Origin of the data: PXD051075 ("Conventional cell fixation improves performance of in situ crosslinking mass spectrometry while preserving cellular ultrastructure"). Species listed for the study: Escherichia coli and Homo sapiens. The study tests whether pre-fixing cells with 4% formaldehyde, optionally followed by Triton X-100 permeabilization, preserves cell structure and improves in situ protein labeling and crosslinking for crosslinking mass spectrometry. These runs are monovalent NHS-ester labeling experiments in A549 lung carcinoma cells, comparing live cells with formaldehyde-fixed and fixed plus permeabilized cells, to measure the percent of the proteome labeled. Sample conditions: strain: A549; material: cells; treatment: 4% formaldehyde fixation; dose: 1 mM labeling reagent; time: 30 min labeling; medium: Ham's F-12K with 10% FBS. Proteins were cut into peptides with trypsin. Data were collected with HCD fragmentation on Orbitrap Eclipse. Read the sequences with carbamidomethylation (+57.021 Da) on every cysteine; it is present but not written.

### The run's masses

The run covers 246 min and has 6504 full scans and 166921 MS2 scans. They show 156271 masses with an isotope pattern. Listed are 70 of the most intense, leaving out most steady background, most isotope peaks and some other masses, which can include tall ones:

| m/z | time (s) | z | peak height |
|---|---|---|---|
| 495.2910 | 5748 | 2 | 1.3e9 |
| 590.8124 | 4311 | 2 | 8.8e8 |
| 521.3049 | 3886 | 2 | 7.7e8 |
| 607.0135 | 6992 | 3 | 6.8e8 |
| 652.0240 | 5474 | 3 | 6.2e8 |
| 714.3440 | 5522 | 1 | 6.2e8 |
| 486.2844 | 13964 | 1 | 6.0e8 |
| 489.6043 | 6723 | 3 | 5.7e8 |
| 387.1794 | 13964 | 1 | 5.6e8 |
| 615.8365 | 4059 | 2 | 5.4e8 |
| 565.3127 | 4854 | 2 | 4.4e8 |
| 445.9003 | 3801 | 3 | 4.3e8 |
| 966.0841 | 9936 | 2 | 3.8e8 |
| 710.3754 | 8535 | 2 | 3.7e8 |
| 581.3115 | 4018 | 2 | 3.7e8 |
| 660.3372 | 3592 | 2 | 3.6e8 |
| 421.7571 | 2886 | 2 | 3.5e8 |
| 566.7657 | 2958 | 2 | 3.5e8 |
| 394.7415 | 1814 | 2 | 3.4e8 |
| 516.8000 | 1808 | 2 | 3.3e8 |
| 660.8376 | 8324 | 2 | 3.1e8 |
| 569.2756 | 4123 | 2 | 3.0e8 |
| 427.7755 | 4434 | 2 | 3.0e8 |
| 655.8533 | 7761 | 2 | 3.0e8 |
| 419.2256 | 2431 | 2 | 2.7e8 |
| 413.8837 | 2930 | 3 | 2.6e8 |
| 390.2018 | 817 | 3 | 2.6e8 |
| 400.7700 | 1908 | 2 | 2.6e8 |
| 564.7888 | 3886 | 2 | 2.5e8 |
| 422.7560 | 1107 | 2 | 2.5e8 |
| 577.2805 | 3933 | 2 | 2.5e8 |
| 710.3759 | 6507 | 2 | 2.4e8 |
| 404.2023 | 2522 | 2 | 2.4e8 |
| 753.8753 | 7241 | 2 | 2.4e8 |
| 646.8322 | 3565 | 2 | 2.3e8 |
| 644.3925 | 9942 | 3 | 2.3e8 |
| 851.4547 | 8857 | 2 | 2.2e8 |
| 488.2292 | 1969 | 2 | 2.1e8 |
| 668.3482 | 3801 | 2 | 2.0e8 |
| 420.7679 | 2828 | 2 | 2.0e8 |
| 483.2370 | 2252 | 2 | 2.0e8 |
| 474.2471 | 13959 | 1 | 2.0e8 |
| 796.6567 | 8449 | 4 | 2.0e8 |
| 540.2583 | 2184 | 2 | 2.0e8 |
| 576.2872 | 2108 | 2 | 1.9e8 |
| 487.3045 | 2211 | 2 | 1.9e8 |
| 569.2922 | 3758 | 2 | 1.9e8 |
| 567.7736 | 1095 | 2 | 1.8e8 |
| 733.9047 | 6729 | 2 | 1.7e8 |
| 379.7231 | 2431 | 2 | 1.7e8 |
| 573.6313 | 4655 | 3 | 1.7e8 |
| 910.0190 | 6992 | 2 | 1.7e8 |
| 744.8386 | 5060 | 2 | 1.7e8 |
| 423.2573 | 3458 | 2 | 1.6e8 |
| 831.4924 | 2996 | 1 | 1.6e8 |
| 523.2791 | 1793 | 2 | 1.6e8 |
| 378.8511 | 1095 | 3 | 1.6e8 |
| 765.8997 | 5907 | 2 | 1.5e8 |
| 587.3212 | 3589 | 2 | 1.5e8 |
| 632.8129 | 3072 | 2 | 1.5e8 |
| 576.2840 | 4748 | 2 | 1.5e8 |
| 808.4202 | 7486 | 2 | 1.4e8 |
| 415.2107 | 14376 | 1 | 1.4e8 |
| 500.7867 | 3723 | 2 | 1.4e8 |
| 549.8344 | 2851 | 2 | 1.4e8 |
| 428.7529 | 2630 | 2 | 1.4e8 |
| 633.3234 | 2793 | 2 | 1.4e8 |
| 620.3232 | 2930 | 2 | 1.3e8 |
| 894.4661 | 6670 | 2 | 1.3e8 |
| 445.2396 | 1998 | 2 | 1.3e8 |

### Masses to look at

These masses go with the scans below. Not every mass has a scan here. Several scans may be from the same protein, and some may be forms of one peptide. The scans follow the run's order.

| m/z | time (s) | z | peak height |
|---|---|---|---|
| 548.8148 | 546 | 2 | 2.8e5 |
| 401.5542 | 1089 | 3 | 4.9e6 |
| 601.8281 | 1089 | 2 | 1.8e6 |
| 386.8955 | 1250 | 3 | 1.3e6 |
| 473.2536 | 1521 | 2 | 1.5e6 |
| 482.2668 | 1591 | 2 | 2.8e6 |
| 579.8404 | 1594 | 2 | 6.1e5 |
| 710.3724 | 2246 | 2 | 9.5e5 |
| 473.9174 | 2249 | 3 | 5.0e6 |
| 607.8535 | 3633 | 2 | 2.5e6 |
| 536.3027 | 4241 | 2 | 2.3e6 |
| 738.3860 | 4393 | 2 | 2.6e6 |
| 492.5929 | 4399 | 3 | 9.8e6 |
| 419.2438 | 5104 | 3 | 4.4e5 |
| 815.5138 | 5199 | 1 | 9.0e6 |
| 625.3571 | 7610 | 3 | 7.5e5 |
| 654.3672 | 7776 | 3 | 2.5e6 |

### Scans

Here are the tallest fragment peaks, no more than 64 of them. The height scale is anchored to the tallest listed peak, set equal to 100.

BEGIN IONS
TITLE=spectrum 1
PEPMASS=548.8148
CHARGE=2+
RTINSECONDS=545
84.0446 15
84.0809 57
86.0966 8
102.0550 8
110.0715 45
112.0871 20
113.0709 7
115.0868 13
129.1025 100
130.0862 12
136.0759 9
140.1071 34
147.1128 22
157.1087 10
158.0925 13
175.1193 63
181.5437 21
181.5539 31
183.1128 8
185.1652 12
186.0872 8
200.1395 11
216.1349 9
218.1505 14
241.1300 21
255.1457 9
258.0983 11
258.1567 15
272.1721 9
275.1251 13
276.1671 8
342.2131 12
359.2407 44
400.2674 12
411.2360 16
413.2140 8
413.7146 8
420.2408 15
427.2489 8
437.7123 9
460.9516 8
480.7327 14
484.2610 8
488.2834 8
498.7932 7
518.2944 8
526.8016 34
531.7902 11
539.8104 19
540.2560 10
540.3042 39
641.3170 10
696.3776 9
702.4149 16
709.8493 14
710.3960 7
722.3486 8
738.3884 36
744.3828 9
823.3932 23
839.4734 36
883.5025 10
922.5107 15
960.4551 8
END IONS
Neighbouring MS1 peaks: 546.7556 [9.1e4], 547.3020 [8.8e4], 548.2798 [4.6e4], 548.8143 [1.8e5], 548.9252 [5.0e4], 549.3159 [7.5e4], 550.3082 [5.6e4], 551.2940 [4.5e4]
Annotation: 175.1193 y1, 359.2407 y2, 488.2834 y3, 702.4149 y5, 839.4734 y6, 420.2408 y6^2+, 258.1567 b2, 738.3884 b6, 922.5107 b7, 157.1087 y1-18, 158.0925 y1-17, 342.2131 y2-17, 411.2360 y6-18^2+, 241.1300 b2-17, 710.3960 a6, 539.8104 precursor-18^2+, 540.3042 precursor-17^2+, 84.0446 immonium E-18, 86.0966 immonium L/I, 102.0550 immonium E, 110.0715 immonium H, 112.0871 immonium R-17
Candidate peptides:
  TRHTLEK(prop)R (90%)
From: Caveolae-associated protein 1 (CAVIN1, Q6NZI2)

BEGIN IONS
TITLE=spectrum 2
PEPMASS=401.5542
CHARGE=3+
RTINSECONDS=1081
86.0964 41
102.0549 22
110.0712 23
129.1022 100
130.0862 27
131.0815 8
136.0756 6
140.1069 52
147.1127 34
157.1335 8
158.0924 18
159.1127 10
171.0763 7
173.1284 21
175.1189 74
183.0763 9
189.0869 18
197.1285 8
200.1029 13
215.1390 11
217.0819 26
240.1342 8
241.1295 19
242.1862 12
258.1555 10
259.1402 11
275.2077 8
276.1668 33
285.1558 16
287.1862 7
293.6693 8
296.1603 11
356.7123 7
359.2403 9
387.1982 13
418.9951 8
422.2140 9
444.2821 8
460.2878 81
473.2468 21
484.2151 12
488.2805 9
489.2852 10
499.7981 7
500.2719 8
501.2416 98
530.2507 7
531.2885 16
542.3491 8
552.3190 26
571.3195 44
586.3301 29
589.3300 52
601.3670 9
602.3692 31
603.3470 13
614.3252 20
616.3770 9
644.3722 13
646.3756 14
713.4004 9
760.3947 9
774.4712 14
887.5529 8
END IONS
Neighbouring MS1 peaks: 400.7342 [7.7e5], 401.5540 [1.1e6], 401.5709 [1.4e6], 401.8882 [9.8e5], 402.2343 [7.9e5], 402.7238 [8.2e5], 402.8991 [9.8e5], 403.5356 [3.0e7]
Annotation: 175.1189 y1, 276.1668 y2, 460.2878 y3, 589.3300 y4, 258.1555 b2, 387.1982 b3, 501.2416 b4, 614.3252 b5, 158.0924 y1-17, 259.1402 y2-17, 571.3195 y4-18, 241.1295 b2-17, 484.2151 b4-17, 473.2468 a4, 586.3301 a5, 86.0964 immonium L/I, 102.0549 immonium E
Candidate peptides:
  TRENLEK(prop)TR (90%)
From: Caveolae-associated protein 1 (CAVIN1, Q6NZI2)

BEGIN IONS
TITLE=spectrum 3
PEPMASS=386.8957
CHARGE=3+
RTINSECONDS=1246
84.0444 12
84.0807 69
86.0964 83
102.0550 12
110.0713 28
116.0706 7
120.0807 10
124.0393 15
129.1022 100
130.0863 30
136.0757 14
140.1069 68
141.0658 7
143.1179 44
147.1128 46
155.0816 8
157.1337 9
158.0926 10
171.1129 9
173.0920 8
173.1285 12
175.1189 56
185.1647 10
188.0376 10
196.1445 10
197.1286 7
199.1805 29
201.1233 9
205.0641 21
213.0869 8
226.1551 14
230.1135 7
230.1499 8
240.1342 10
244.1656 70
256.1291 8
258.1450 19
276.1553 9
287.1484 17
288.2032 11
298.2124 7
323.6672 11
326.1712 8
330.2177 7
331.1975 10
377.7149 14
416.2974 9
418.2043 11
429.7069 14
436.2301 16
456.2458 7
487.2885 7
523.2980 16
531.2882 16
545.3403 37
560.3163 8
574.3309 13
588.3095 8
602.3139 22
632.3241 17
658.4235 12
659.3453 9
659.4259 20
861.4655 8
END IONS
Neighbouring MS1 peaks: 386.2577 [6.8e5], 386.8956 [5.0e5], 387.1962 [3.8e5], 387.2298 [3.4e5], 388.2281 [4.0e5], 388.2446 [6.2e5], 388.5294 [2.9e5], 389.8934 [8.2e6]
Annotation: 147.1128 y1, 276.1553 y2, 632.3241 y5, 861.4655 y7, 523.2980 y8^2+, 298.2124 b2, 129.1022 y1-18, 130.0863 y1-17, 258.1450 y2-18, 84.0444 immonium E-18, 84.0807 immonium K-17, 86.0964 immonium L/I, 102.0550 immonium E
Candidate peptides:
  LK(prop)TKENLEK (90%)
From: Caveolae-associated protein 1 (CAVIN1, Q6NZI2)

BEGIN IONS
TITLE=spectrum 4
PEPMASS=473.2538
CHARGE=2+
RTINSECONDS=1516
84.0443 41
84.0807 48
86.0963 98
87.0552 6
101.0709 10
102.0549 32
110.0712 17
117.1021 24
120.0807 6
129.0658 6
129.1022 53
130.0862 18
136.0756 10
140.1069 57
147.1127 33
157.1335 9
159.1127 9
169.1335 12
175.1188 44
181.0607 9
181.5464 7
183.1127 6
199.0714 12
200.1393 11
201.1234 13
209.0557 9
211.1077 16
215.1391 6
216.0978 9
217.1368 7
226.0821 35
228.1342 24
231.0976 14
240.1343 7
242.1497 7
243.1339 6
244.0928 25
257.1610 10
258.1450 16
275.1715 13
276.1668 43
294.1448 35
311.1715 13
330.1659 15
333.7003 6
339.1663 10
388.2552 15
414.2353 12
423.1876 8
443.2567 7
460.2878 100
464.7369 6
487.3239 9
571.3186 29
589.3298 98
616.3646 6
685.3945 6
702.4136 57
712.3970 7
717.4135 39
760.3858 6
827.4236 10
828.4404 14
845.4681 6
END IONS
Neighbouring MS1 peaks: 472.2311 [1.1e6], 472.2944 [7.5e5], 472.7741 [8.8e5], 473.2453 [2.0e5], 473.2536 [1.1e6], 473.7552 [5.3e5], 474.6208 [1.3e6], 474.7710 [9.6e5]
Compared with scan 2, this peptide measures about 257.15 Da lighter. The peaks in common include scan 2's y1, y2, y3 and y4. Moved by the same mass: that scan's b4 to 244.0928 (b2 here).
Annotation: 175.1188 y1, 276.1668 y2, 460.2878 y3, 589.3298 y4, 702.4136 y5, 244.0928 b2, 443.2567 y3-17, 571.3186 y4-18, 685.3945 y5-17, 226.0821 b2-18, 339.1663 b3-18, 102.0549 a1, 216.0978 a2, 464.7369 precursor-17^2+, 200.1393 internal NL-28, 215.1391 internal LE-28, 228.1342 internal NL, 243.1339 internal LE, 84.0443 immonium E-18, 86.0963 immonium L/I, 87.0552 immonium N
Candidate peptides:
  ENLEK(prop)TR (90%)
From: Caveolae-associated protein 1 (CAVIN1, Q6NZI2) (or a close relative)

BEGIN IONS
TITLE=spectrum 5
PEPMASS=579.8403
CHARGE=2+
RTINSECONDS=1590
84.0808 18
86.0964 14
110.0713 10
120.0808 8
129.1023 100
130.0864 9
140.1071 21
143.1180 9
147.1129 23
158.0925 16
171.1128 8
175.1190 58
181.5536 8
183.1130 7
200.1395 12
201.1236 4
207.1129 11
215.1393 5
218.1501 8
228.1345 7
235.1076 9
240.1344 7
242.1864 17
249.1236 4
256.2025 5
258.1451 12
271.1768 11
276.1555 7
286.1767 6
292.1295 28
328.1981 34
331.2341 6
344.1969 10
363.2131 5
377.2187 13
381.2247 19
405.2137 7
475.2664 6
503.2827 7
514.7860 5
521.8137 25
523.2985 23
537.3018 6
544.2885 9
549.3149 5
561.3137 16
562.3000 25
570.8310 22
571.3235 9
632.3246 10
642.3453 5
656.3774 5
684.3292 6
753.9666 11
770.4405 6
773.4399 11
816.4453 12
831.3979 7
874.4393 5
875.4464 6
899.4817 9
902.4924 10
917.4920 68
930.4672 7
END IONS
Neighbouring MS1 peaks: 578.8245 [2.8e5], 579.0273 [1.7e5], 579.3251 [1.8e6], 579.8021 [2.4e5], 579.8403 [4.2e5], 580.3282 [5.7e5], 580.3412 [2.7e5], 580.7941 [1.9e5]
The same neutral mass as scan 3, in a different charge state, but 6 min later. A modification may sit on another residue here, which would move the fragments between the two sites. The peaks in common include scan 3's y1, y2, y5 and y8^2+.
Annotation: 147.1129 y1, 276.1555 y2, 503.2827 y4, 632.3246 y5, 816.4453 y6, 917.4920 y7, 523.2985 y8^2+, 242.1864 b2, 770.4405 b6, 129.1023 y1-18, 130.0864 y1-17, 258.1451 y2-18, 899.4817 y7-18, 514.7860 y8-17^2+, 570.8310 precursor-18^2+, 571.3235 precursor-17^2+, 84.0808 immonium K-17, 86.0964 immonium L/I
Candidate peptides:
  LKTK(prop)ENLEK (90%)
From: Caveolae-associated protein 1 (CAVIN1, Q6NZI2)

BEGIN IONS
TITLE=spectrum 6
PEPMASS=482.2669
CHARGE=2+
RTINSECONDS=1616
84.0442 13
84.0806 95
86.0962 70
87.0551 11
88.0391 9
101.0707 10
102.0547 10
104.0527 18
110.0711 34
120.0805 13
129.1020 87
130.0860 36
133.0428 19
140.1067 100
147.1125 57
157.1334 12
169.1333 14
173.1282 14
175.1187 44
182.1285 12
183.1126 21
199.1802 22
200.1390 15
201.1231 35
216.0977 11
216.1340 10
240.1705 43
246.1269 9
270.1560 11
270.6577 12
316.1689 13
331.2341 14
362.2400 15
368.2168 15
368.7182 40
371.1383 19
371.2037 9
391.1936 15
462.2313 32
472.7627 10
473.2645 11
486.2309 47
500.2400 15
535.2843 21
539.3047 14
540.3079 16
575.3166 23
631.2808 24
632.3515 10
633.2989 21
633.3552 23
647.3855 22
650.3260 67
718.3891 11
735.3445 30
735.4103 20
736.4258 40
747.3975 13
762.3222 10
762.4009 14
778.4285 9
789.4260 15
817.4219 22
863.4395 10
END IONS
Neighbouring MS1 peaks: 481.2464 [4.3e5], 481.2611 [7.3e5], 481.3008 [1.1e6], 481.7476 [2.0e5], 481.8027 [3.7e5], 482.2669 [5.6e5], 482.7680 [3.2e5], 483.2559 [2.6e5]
Annotation: 147.1125 y1, 331.2341 y2, 371.2037 b3, 486.2309 b4, 633.2989 b5, 817.4219 b6, 129.1020 y1-18, 130.0860 y1-17, 575.3166 y4-18, 789.4260 a6, 473.2645 precursor-18^2+, 84.0806 immonium K-17, 88.0391 immonium D, 120.0805 immonium F
Candidate peptides:
  RVDDFK(prop)K (90%)
From: Caveolae-associated protein 1 (CAVIN1, Q6NZI2)

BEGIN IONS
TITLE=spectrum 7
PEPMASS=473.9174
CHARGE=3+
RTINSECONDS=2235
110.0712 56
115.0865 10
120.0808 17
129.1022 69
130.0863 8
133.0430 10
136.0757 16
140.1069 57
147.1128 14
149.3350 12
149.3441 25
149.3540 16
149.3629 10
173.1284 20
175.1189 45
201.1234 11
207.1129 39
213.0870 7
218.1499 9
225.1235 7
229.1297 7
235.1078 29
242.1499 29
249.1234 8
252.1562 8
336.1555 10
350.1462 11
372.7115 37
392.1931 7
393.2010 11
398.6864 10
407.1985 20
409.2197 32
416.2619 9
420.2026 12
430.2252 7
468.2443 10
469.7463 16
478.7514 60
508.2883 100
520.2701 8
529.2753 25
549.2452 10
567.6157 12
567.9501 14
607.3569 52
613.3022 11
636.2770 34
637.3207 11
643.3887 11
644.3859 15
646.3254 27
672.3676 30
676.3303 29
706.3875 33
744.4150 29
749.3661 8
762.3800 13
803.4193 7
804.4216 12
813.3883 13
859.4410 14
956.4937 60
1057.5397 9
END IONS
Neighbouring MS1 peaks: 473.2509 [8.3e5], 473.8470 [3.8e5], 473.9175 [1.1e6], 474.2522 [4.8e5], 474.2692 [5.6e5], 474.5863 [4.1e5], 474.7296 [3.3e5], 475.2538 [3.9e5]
Annotation: 175.1189 y1, 409.2197 y3, 508.2883 y4, 607.3569 y5, 744.4150 y6, 372.7115 y6^2+, 859.4410 y7, 430.2252 y7^2+, 956.4937 y8, 478.7514 y8^2+, 1057.5397 y9, 529.2753 y9^2+, 646.3254 y11^2+, 676.3303 b6, 813.3883 b7, 407.1985 b7^2+, 229.1297 y2-17, 392.1931 y3-17, 469.7463 y8-18^2+, 520.2701 y9-18^2+, 637.3207 y11-18^2+, 398.6864 b7-17^2+, 468.2443 precursor-17^3+, 207.1129 internal SF-28, 213.0870 internal PD, 235.1078 internal SF, 249.1234 internal FT, 336.1555 internal SFT, 350.1462 internal PDH, 110.0712 immonium H, 120.0808 immonium F, 136.0757 immonium Y
Candidate peptides:
  KSFTPDHVVYAR (99%)
From: Caveolae-associated protein 1 (CAVIN1, Q6NZI2)

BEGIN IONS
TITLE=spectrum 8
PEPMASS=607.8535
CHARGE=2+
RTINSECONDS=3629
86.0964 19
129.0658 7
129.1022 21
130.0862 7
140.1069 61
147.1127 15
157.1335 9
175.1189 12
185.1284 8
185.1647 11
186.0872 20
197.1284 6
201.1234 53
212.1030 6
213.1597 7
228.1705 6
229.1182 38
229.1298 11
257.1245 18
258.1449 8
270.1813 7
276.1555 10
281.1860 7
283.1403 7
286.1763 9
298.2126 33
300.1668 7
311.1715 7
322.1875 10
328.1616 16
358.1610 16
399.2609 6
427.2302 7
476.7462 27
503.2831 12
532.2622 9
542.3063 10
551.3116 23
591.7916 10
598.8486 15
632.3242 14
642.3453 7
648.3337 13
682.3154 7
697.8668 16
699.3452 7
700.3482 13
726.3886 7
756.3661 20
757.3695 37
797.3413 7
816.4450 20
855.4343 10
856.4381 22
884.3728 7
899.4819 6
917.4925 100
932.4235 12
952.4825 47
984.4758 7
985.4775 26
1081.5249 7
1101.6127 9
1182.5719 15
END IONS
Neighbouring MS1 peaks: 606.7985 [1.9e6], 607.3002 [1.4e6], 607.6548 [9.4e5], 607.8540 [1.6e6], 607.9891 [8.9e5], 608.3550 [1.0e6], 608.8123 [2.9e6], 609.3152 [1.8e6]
Relative to scan 5, this peptide measures about 56.03 Da heavier. The peaks in common include that scan's y1, y2, y4, y5, y6 and y7. Moved by the same mass, divided by the ion's charge: that scan's b2 to 298.2126, y8^2+ to 551.3116.
Annotation: 147.1127 y1, 276.1555 y2, 503.2831 y4, 632.3242 y5, 816.4450 y6, 917.4925 y7, 1101.6127 y8, 551.3116 y8^2+, 298.2126 b2, 399.2609 b3, 129.1022 y1-18, 130.0862 y1-17, 258.1449 y2-18, 899.4819 y7-18, 542.3063 y8-18^2+, 281.1860 b2-17, 598.8486 precursor-18^2+, 86.0964 immonium L/I
Candidate peptides:
  LK(prop)TK(prop)ENLEK (90%)
From: Caveolae-associated protein 1 (CAVIN1, Q6NZI2)

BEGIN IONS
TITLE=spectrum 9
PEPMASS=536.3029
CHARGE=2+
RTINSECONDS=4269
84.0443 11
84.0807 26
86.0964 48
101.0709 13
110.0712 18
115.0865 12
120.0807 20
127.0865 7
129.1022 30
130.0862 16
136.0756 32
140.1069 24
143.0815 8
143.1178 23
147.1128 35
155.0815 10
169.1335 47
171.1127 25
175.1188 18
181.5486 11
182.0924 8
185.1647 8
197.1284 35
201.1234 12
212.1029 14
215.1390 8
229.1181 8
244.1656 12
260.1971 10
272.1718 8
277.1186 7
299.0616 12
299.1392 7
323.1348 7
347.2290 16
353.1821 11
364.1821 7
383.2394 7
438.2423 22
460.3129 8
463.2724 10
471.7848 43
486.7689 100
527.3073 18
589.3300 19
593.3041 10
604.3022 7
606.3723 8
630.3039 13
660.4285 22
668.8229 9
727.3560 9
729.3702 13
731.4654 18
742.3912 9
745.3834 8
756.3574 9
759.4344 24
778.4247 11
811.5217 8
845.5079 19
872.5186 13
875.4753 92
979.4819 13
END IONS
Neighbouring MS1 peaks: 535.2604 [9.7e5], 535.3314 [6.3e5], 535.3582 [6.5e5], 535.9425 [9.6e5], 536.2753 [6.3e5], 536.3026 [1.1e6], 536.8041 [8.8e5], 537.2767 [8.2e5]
Annotation: 147.1128 y1, 383.2394 y3, 778.4247 y6, 875.4753 y7, 438.2423 y7^2+, 486.7689 y8^2+, 197.1284 b2, 129.1022 y1-18, 130.0862 y1-17, 169.1335 a2, 630.3039 internal PFTFH, 727.3560 internal PPFTFH, 729.3702 internal PFTFHV, 84.0807 immonium K-17, 110.0712 immonium H, 120.0807 immonium F
Candidate peptides:
  VPPFTFHVK (99%)
From: Caveolae-associated protein 1 (CAVIN1, Q6NZI2)
Likely also present: AGPNASIISLK, charge 2, m/z 535.81; its peaks: 260.1971 y2, 347.2290 y3, 460.3129 y4, 660.4285 y6, 731.4654 y7, 845.5079 y8

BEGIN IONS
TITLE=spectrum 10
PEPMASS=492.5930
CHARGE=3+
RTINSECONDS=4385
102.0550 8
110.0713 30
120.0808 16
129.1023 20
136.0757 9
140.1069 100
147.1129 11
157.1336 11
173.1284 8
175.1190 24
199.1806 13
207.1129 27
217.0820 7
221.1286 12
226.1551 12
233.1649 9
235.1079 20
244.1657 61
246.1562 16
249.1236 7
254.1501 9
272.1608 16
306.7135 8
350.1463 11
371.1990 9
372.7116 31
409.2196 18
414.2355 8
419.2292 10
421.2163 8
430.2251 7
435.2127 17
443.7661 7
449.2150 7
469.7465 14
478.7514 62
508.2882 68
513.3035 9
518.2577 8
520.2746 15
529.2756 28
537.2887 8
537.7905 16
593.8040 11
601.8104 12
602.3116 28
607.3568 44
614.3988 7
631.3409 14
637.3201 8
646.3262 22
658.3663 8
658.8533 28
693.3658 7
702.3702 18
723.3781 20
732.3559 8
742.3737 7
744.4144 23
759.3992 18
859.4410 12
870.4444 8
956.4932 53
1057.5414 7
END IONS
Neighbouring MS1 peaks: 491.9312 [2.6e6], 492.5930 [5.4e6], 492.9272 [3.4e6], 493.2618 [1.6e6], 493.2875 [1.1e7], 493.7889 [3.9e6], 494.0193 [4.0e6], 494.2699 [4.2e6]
Annotation: 175.1190 y1, 246.1562 y2, 409.2196 y3, 508.2882 y4, 607.3568 y5, 744.4144 y6, 372.7116 y6^2+, 859.4410 y7, 430.2251 y7^2+, 956.4932 y8, 478.7514 y8^2+, 1057.5414 y9, 529.2756 y9^2+, 646.3262 y11^2+, 272.1608 b2, 419.2292 b3, 520.2746 b4, 732.3559 b6, 435.2127 b7^2+, 421.2163 y7-18^2+, 469.7465 y8-18^2+, 593.8040 y10-18^2+, 637.3201 y11-18^2+, 254.1501 b2-18, 157.1336 a1, 244.1657 a2, 207.1129 internal SF-28, 221.1286 internal FT-28, 235.1079 internal SF, 249.1236 internal FT, 350.1463 internal PDH, 449.2150 internal PDHV, 110.0713 immonium H, 120.0808 immonium F, 136.0757 immonium Y
Candidate peptides:
  (prop)-KSFTPDHVVYAR (45%)
  K(prop)SFTPDHVVYAR (45%)
The doubt is over which residue is modified.
From: Caveolae-associated protein 1 (CAVIN1, Q6NZI2)

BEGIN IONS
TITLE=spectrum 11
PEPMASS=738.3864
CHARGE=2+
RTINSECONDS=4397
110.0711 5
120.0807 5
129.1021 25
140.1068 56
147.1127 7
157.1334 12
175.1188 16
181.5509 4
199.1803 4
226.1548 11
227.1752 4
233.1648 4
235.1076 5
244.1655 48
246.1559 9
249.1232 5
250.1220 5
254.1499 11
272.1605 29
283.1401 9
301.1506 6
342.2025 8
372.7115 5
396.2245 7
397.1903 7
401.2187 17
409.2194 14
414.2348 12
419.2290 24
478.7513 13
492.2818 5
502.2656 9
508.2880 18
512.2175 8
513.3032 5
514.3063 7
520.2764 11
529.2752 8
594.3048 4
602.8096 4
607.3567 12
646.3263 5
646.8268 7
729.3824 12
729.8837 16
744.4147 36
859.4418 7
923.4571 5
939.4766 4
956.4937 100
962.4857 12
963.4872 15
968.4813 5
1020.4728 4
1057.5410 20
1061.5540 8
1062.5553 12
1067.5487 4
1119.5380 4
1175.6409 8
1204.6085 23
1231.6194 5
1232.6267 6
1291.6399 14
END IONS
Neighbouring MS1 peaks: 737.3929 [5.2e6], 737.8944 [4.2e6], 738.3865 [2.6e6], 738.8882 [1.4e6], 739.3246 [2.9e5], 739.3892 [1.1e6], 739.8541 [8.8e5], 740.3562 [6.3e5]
Relative to scan 7, the neutral mass is about 56.03 Da heavier. Recurring here: scan 7's y6, y6^2+, y7, y8, y8^2+, y9, y9^2+ and y11^2+.
Annotation: 175.1188 y1, 246.1559 y2, 409.2194 y3, 508.2880 y4, 607.3567 y5, 744.4147 y6, 372.7115 y6^2+, 859.4418 y7, 956.4937 y8, 478.7513 y8^2+, 1057.5410 y9, 529.2752 y9^2+, 1204.6085 y10, 602.8096 y10^2+, 1291.6399 y11, 646.3263 y11^2+, 272.1605 b2, 419.2290 b3, 520.2764 b4, 968.4813 b8, 1067.5487 b9, 939.4766 y8-17, 254.1499 b2-18, 401.2187 b3-18, 502.2656 b4-18, 157.1334 a1, 244.1655 a2, 492.2818 a4, 729.3824 precursor-18^2+, 235.1076 internal SF, 249.1232 internal FT, 110.0711 immonium H, 120.0807 immonium F, 646.8268 y11^2+ iso1, 729.8837 precursor-18^2+ iso1
Candidate peptides:
  K(prop)SFTPDHVVYAR (70%)
  (prop)-KSFTPDHVVYAR (20%)
The doubt is over which residue is modified.
From: Caveolae-associated protein 1 (CAVIN1, Q6NZI2)

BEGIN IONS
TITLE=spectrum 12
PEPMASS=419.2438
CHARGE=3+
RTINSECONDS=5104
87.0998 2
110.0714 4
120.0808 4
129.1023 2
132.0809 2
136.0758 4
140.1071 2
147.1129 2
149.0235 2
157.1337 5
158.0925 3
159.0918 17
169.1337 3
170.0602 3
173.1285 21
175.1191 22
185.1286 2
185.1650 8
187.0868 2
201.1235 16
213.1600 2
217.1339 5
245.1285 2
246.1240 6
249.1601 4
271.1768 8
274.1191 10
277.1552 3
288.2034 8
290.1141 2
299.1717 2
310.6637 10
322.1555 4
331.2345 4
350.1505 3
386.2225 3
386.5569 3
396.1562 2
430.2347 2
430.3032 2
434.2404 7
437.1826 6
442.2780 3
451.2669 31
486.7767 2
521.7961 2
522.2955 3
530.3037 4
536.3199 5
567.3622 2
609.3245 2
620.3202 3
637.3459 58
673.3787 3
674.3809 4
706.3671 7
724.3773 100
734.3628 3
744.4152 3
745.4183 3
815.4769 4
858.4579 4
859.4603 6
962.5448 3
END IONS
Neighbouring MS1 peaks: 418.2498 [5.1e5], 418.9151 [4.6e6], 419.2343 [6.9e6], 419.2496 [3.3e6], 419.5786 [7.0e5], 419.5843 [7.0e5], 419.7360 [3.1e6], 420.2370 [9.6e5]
Annotation: 147.1129 y1, 331.2345 y2, 430.3032 y3, 567.3622 y4, 815.4769 y6, 962.5448 y7, 530.3037 y8^2+, 386.2225 y9^3+, 129.1023 y1-18, 169.1337 a2, 110.0714 immonium H, 120.0808 immonium F, 386.5569 y9^3+ iso1
Candidate peptides:
  VPPFTFHVK(prop)K (40%)
From: Caveolae-associated protein 1 (CAVIN1, Q6NZI2), if the peptide is right

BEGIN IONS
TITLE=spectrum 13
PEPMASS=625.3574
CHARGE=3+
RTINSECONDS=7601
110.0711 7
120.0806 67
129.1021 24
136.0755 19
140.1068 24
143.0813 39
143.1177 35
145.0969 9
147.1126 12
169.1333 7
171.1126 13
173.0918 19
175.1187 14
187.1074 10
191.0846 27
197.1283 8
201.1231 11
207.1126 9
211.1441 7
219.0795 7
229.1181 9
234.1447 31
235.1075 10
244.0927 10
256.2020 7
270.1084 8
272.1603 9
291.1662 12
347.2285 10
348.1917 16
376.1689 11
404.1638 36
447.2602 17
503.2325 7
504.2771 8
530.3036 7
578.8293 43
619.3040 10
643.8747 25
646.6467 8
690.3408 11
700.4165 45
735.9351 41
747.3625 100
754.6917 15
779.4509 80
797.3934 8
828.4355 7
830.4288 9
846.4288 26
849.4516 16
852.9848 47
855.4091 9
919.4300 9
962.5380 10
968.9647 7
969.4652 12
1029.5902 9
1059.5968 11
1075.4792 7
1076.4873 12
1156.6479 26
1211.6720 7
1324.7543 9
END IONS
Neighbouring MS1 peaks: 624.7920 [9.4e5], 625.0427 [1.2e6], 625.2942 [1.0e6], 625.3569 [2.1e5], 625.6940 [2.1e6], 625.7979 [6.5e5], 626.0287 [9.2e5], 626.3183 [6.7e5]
Annotation: 147.1126 y1, 962.5380 y7, 1156.6479 y9, 578.8293 y9^2+, 173.0918 b2, 272.1603 b3, 1059.5968 b9, 129.1021 y1-18, 145.0969 a2, 447.2602 internal VYK(prop), 110.0711 immonium H, 120.0806 immonium F, 136.0755 immonium Y
Candidate peptides:
  TAVYK(prop)VPPFTFHVK(prop)K (40%)
From: Caveolae-associated protein 1 (CAVIN1, Q6NZI2), if the peptide is right

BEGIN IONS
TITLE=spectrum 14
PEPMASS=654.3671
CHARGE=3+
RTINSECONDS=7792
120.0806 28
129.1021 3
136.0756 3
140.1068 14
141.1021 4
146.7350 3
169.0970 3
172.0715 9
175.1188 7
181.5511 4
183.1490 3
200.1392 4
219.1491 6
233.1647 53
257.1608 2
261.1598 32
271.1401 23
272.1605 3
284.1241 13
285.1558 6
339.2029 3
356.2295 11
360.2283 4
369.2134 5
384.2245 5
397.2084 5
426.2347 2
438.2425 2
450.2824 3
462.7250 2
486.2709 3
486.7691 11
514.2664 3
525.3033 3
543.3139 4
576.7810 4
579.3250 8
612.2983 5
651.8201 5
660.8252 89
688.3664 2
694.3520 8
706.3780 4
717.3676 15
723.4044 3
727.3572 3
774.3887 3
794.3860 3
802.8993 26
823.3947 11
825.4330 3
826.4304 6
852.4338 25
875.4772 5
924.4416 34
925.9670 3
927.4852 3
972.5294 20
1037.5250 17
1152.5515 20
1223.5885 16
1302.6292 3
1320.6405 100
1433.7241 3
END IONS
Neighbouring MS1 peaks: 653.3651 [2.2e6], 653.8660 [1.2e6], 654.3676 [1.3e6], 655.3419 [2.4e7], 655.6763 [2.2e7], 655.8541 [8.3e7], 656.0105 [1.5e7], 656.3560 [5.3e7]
Annotation: 875.4772 y7, 438.2425 y7^2+, 972.5294 y8, 486.7691 y8^2+, 272.1605 b2, 543.3139 b5, 706.3780 b6, 129.1021 y1-18, 426.2347 b4-18, 525.3033 b5-18, 688.3664 b6-18, 120.0806 immonium F, 136.0756 immonium Y
Candidate peptides:
  SK(prop)TAVYK(prop)VPPFTFHVK (40%)
From: Caveolae-associated protein 1 (CAVIN1, Q6NZI2), if the peptide is right

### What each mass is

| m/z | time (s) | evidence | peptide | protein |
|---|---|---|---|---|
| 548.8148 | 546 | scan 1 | TRHTLEK(prop)R | CAVIN1 |
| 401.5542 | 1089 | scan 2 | TRENLEK(prop)TR | CAVIN1 |
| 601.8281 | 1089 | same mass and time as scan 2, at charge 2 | TRENLEK(prop)TR | CAVIN1 |
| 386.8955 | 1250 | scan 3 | LK(prop)TKENLEK | CAVIN1 |
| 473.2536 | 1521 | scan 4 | ENLEK(prop)TR | CAVIN1 (or a close relative) |
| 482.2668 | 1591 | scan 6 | RVDDFK(prop)K | CAVIN1 |
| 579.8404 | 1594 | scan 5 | LKTK(prop)ENLEK | CAVIN1 |
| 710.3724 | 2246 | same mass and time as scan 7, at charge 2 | KSFTPDHVVYAR | CAVIN1 |
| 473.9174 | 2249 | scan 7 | KSFTPDHVVYAR | CAVIN1 |
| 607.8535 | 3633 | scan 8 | LK(prop)TK(prop)ENLEK | CAVIN1 |
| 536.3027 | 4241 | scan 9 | VPPFTFHVK | CAVIN1 |
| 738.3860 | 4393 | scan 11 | K(prop)SFTPDHVVYAR (site uncertain) | CAVIN1 |
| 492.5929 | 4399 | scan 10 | (prop)-KSFTPDHVVYAR (site uncertain) | CAVIN1 |
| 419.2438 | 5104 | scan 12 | VPPFTFHVK(prop)K (only a guess) | CAVIN1, if the peptide is right |
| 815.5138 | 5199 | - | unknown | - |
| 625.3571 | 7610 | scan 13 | TAVYK(prop)VPPFTFHVK(prop)K (only a guess) | CAVIN1, if the peptide is right |
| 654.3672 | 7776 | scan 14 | SK(prop)TAVYK(prop)VPPFTFHVK (only a guess) | CAVIN1, if the peptide is right |

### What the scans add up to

- Scans 1, 2, 3, 4, 5, 6, 7, 8, 9, 10 and 11: 7 peptides of Caveolae-associated protein 1 (CAVIN1, Q6NZI2). These scans cover residues 228-234, 248-273, 299-310 and 318-326 of its 390 residues. 1 of the peptides could also come from a close relative. Scans 12, 13 and 14 may belong here too.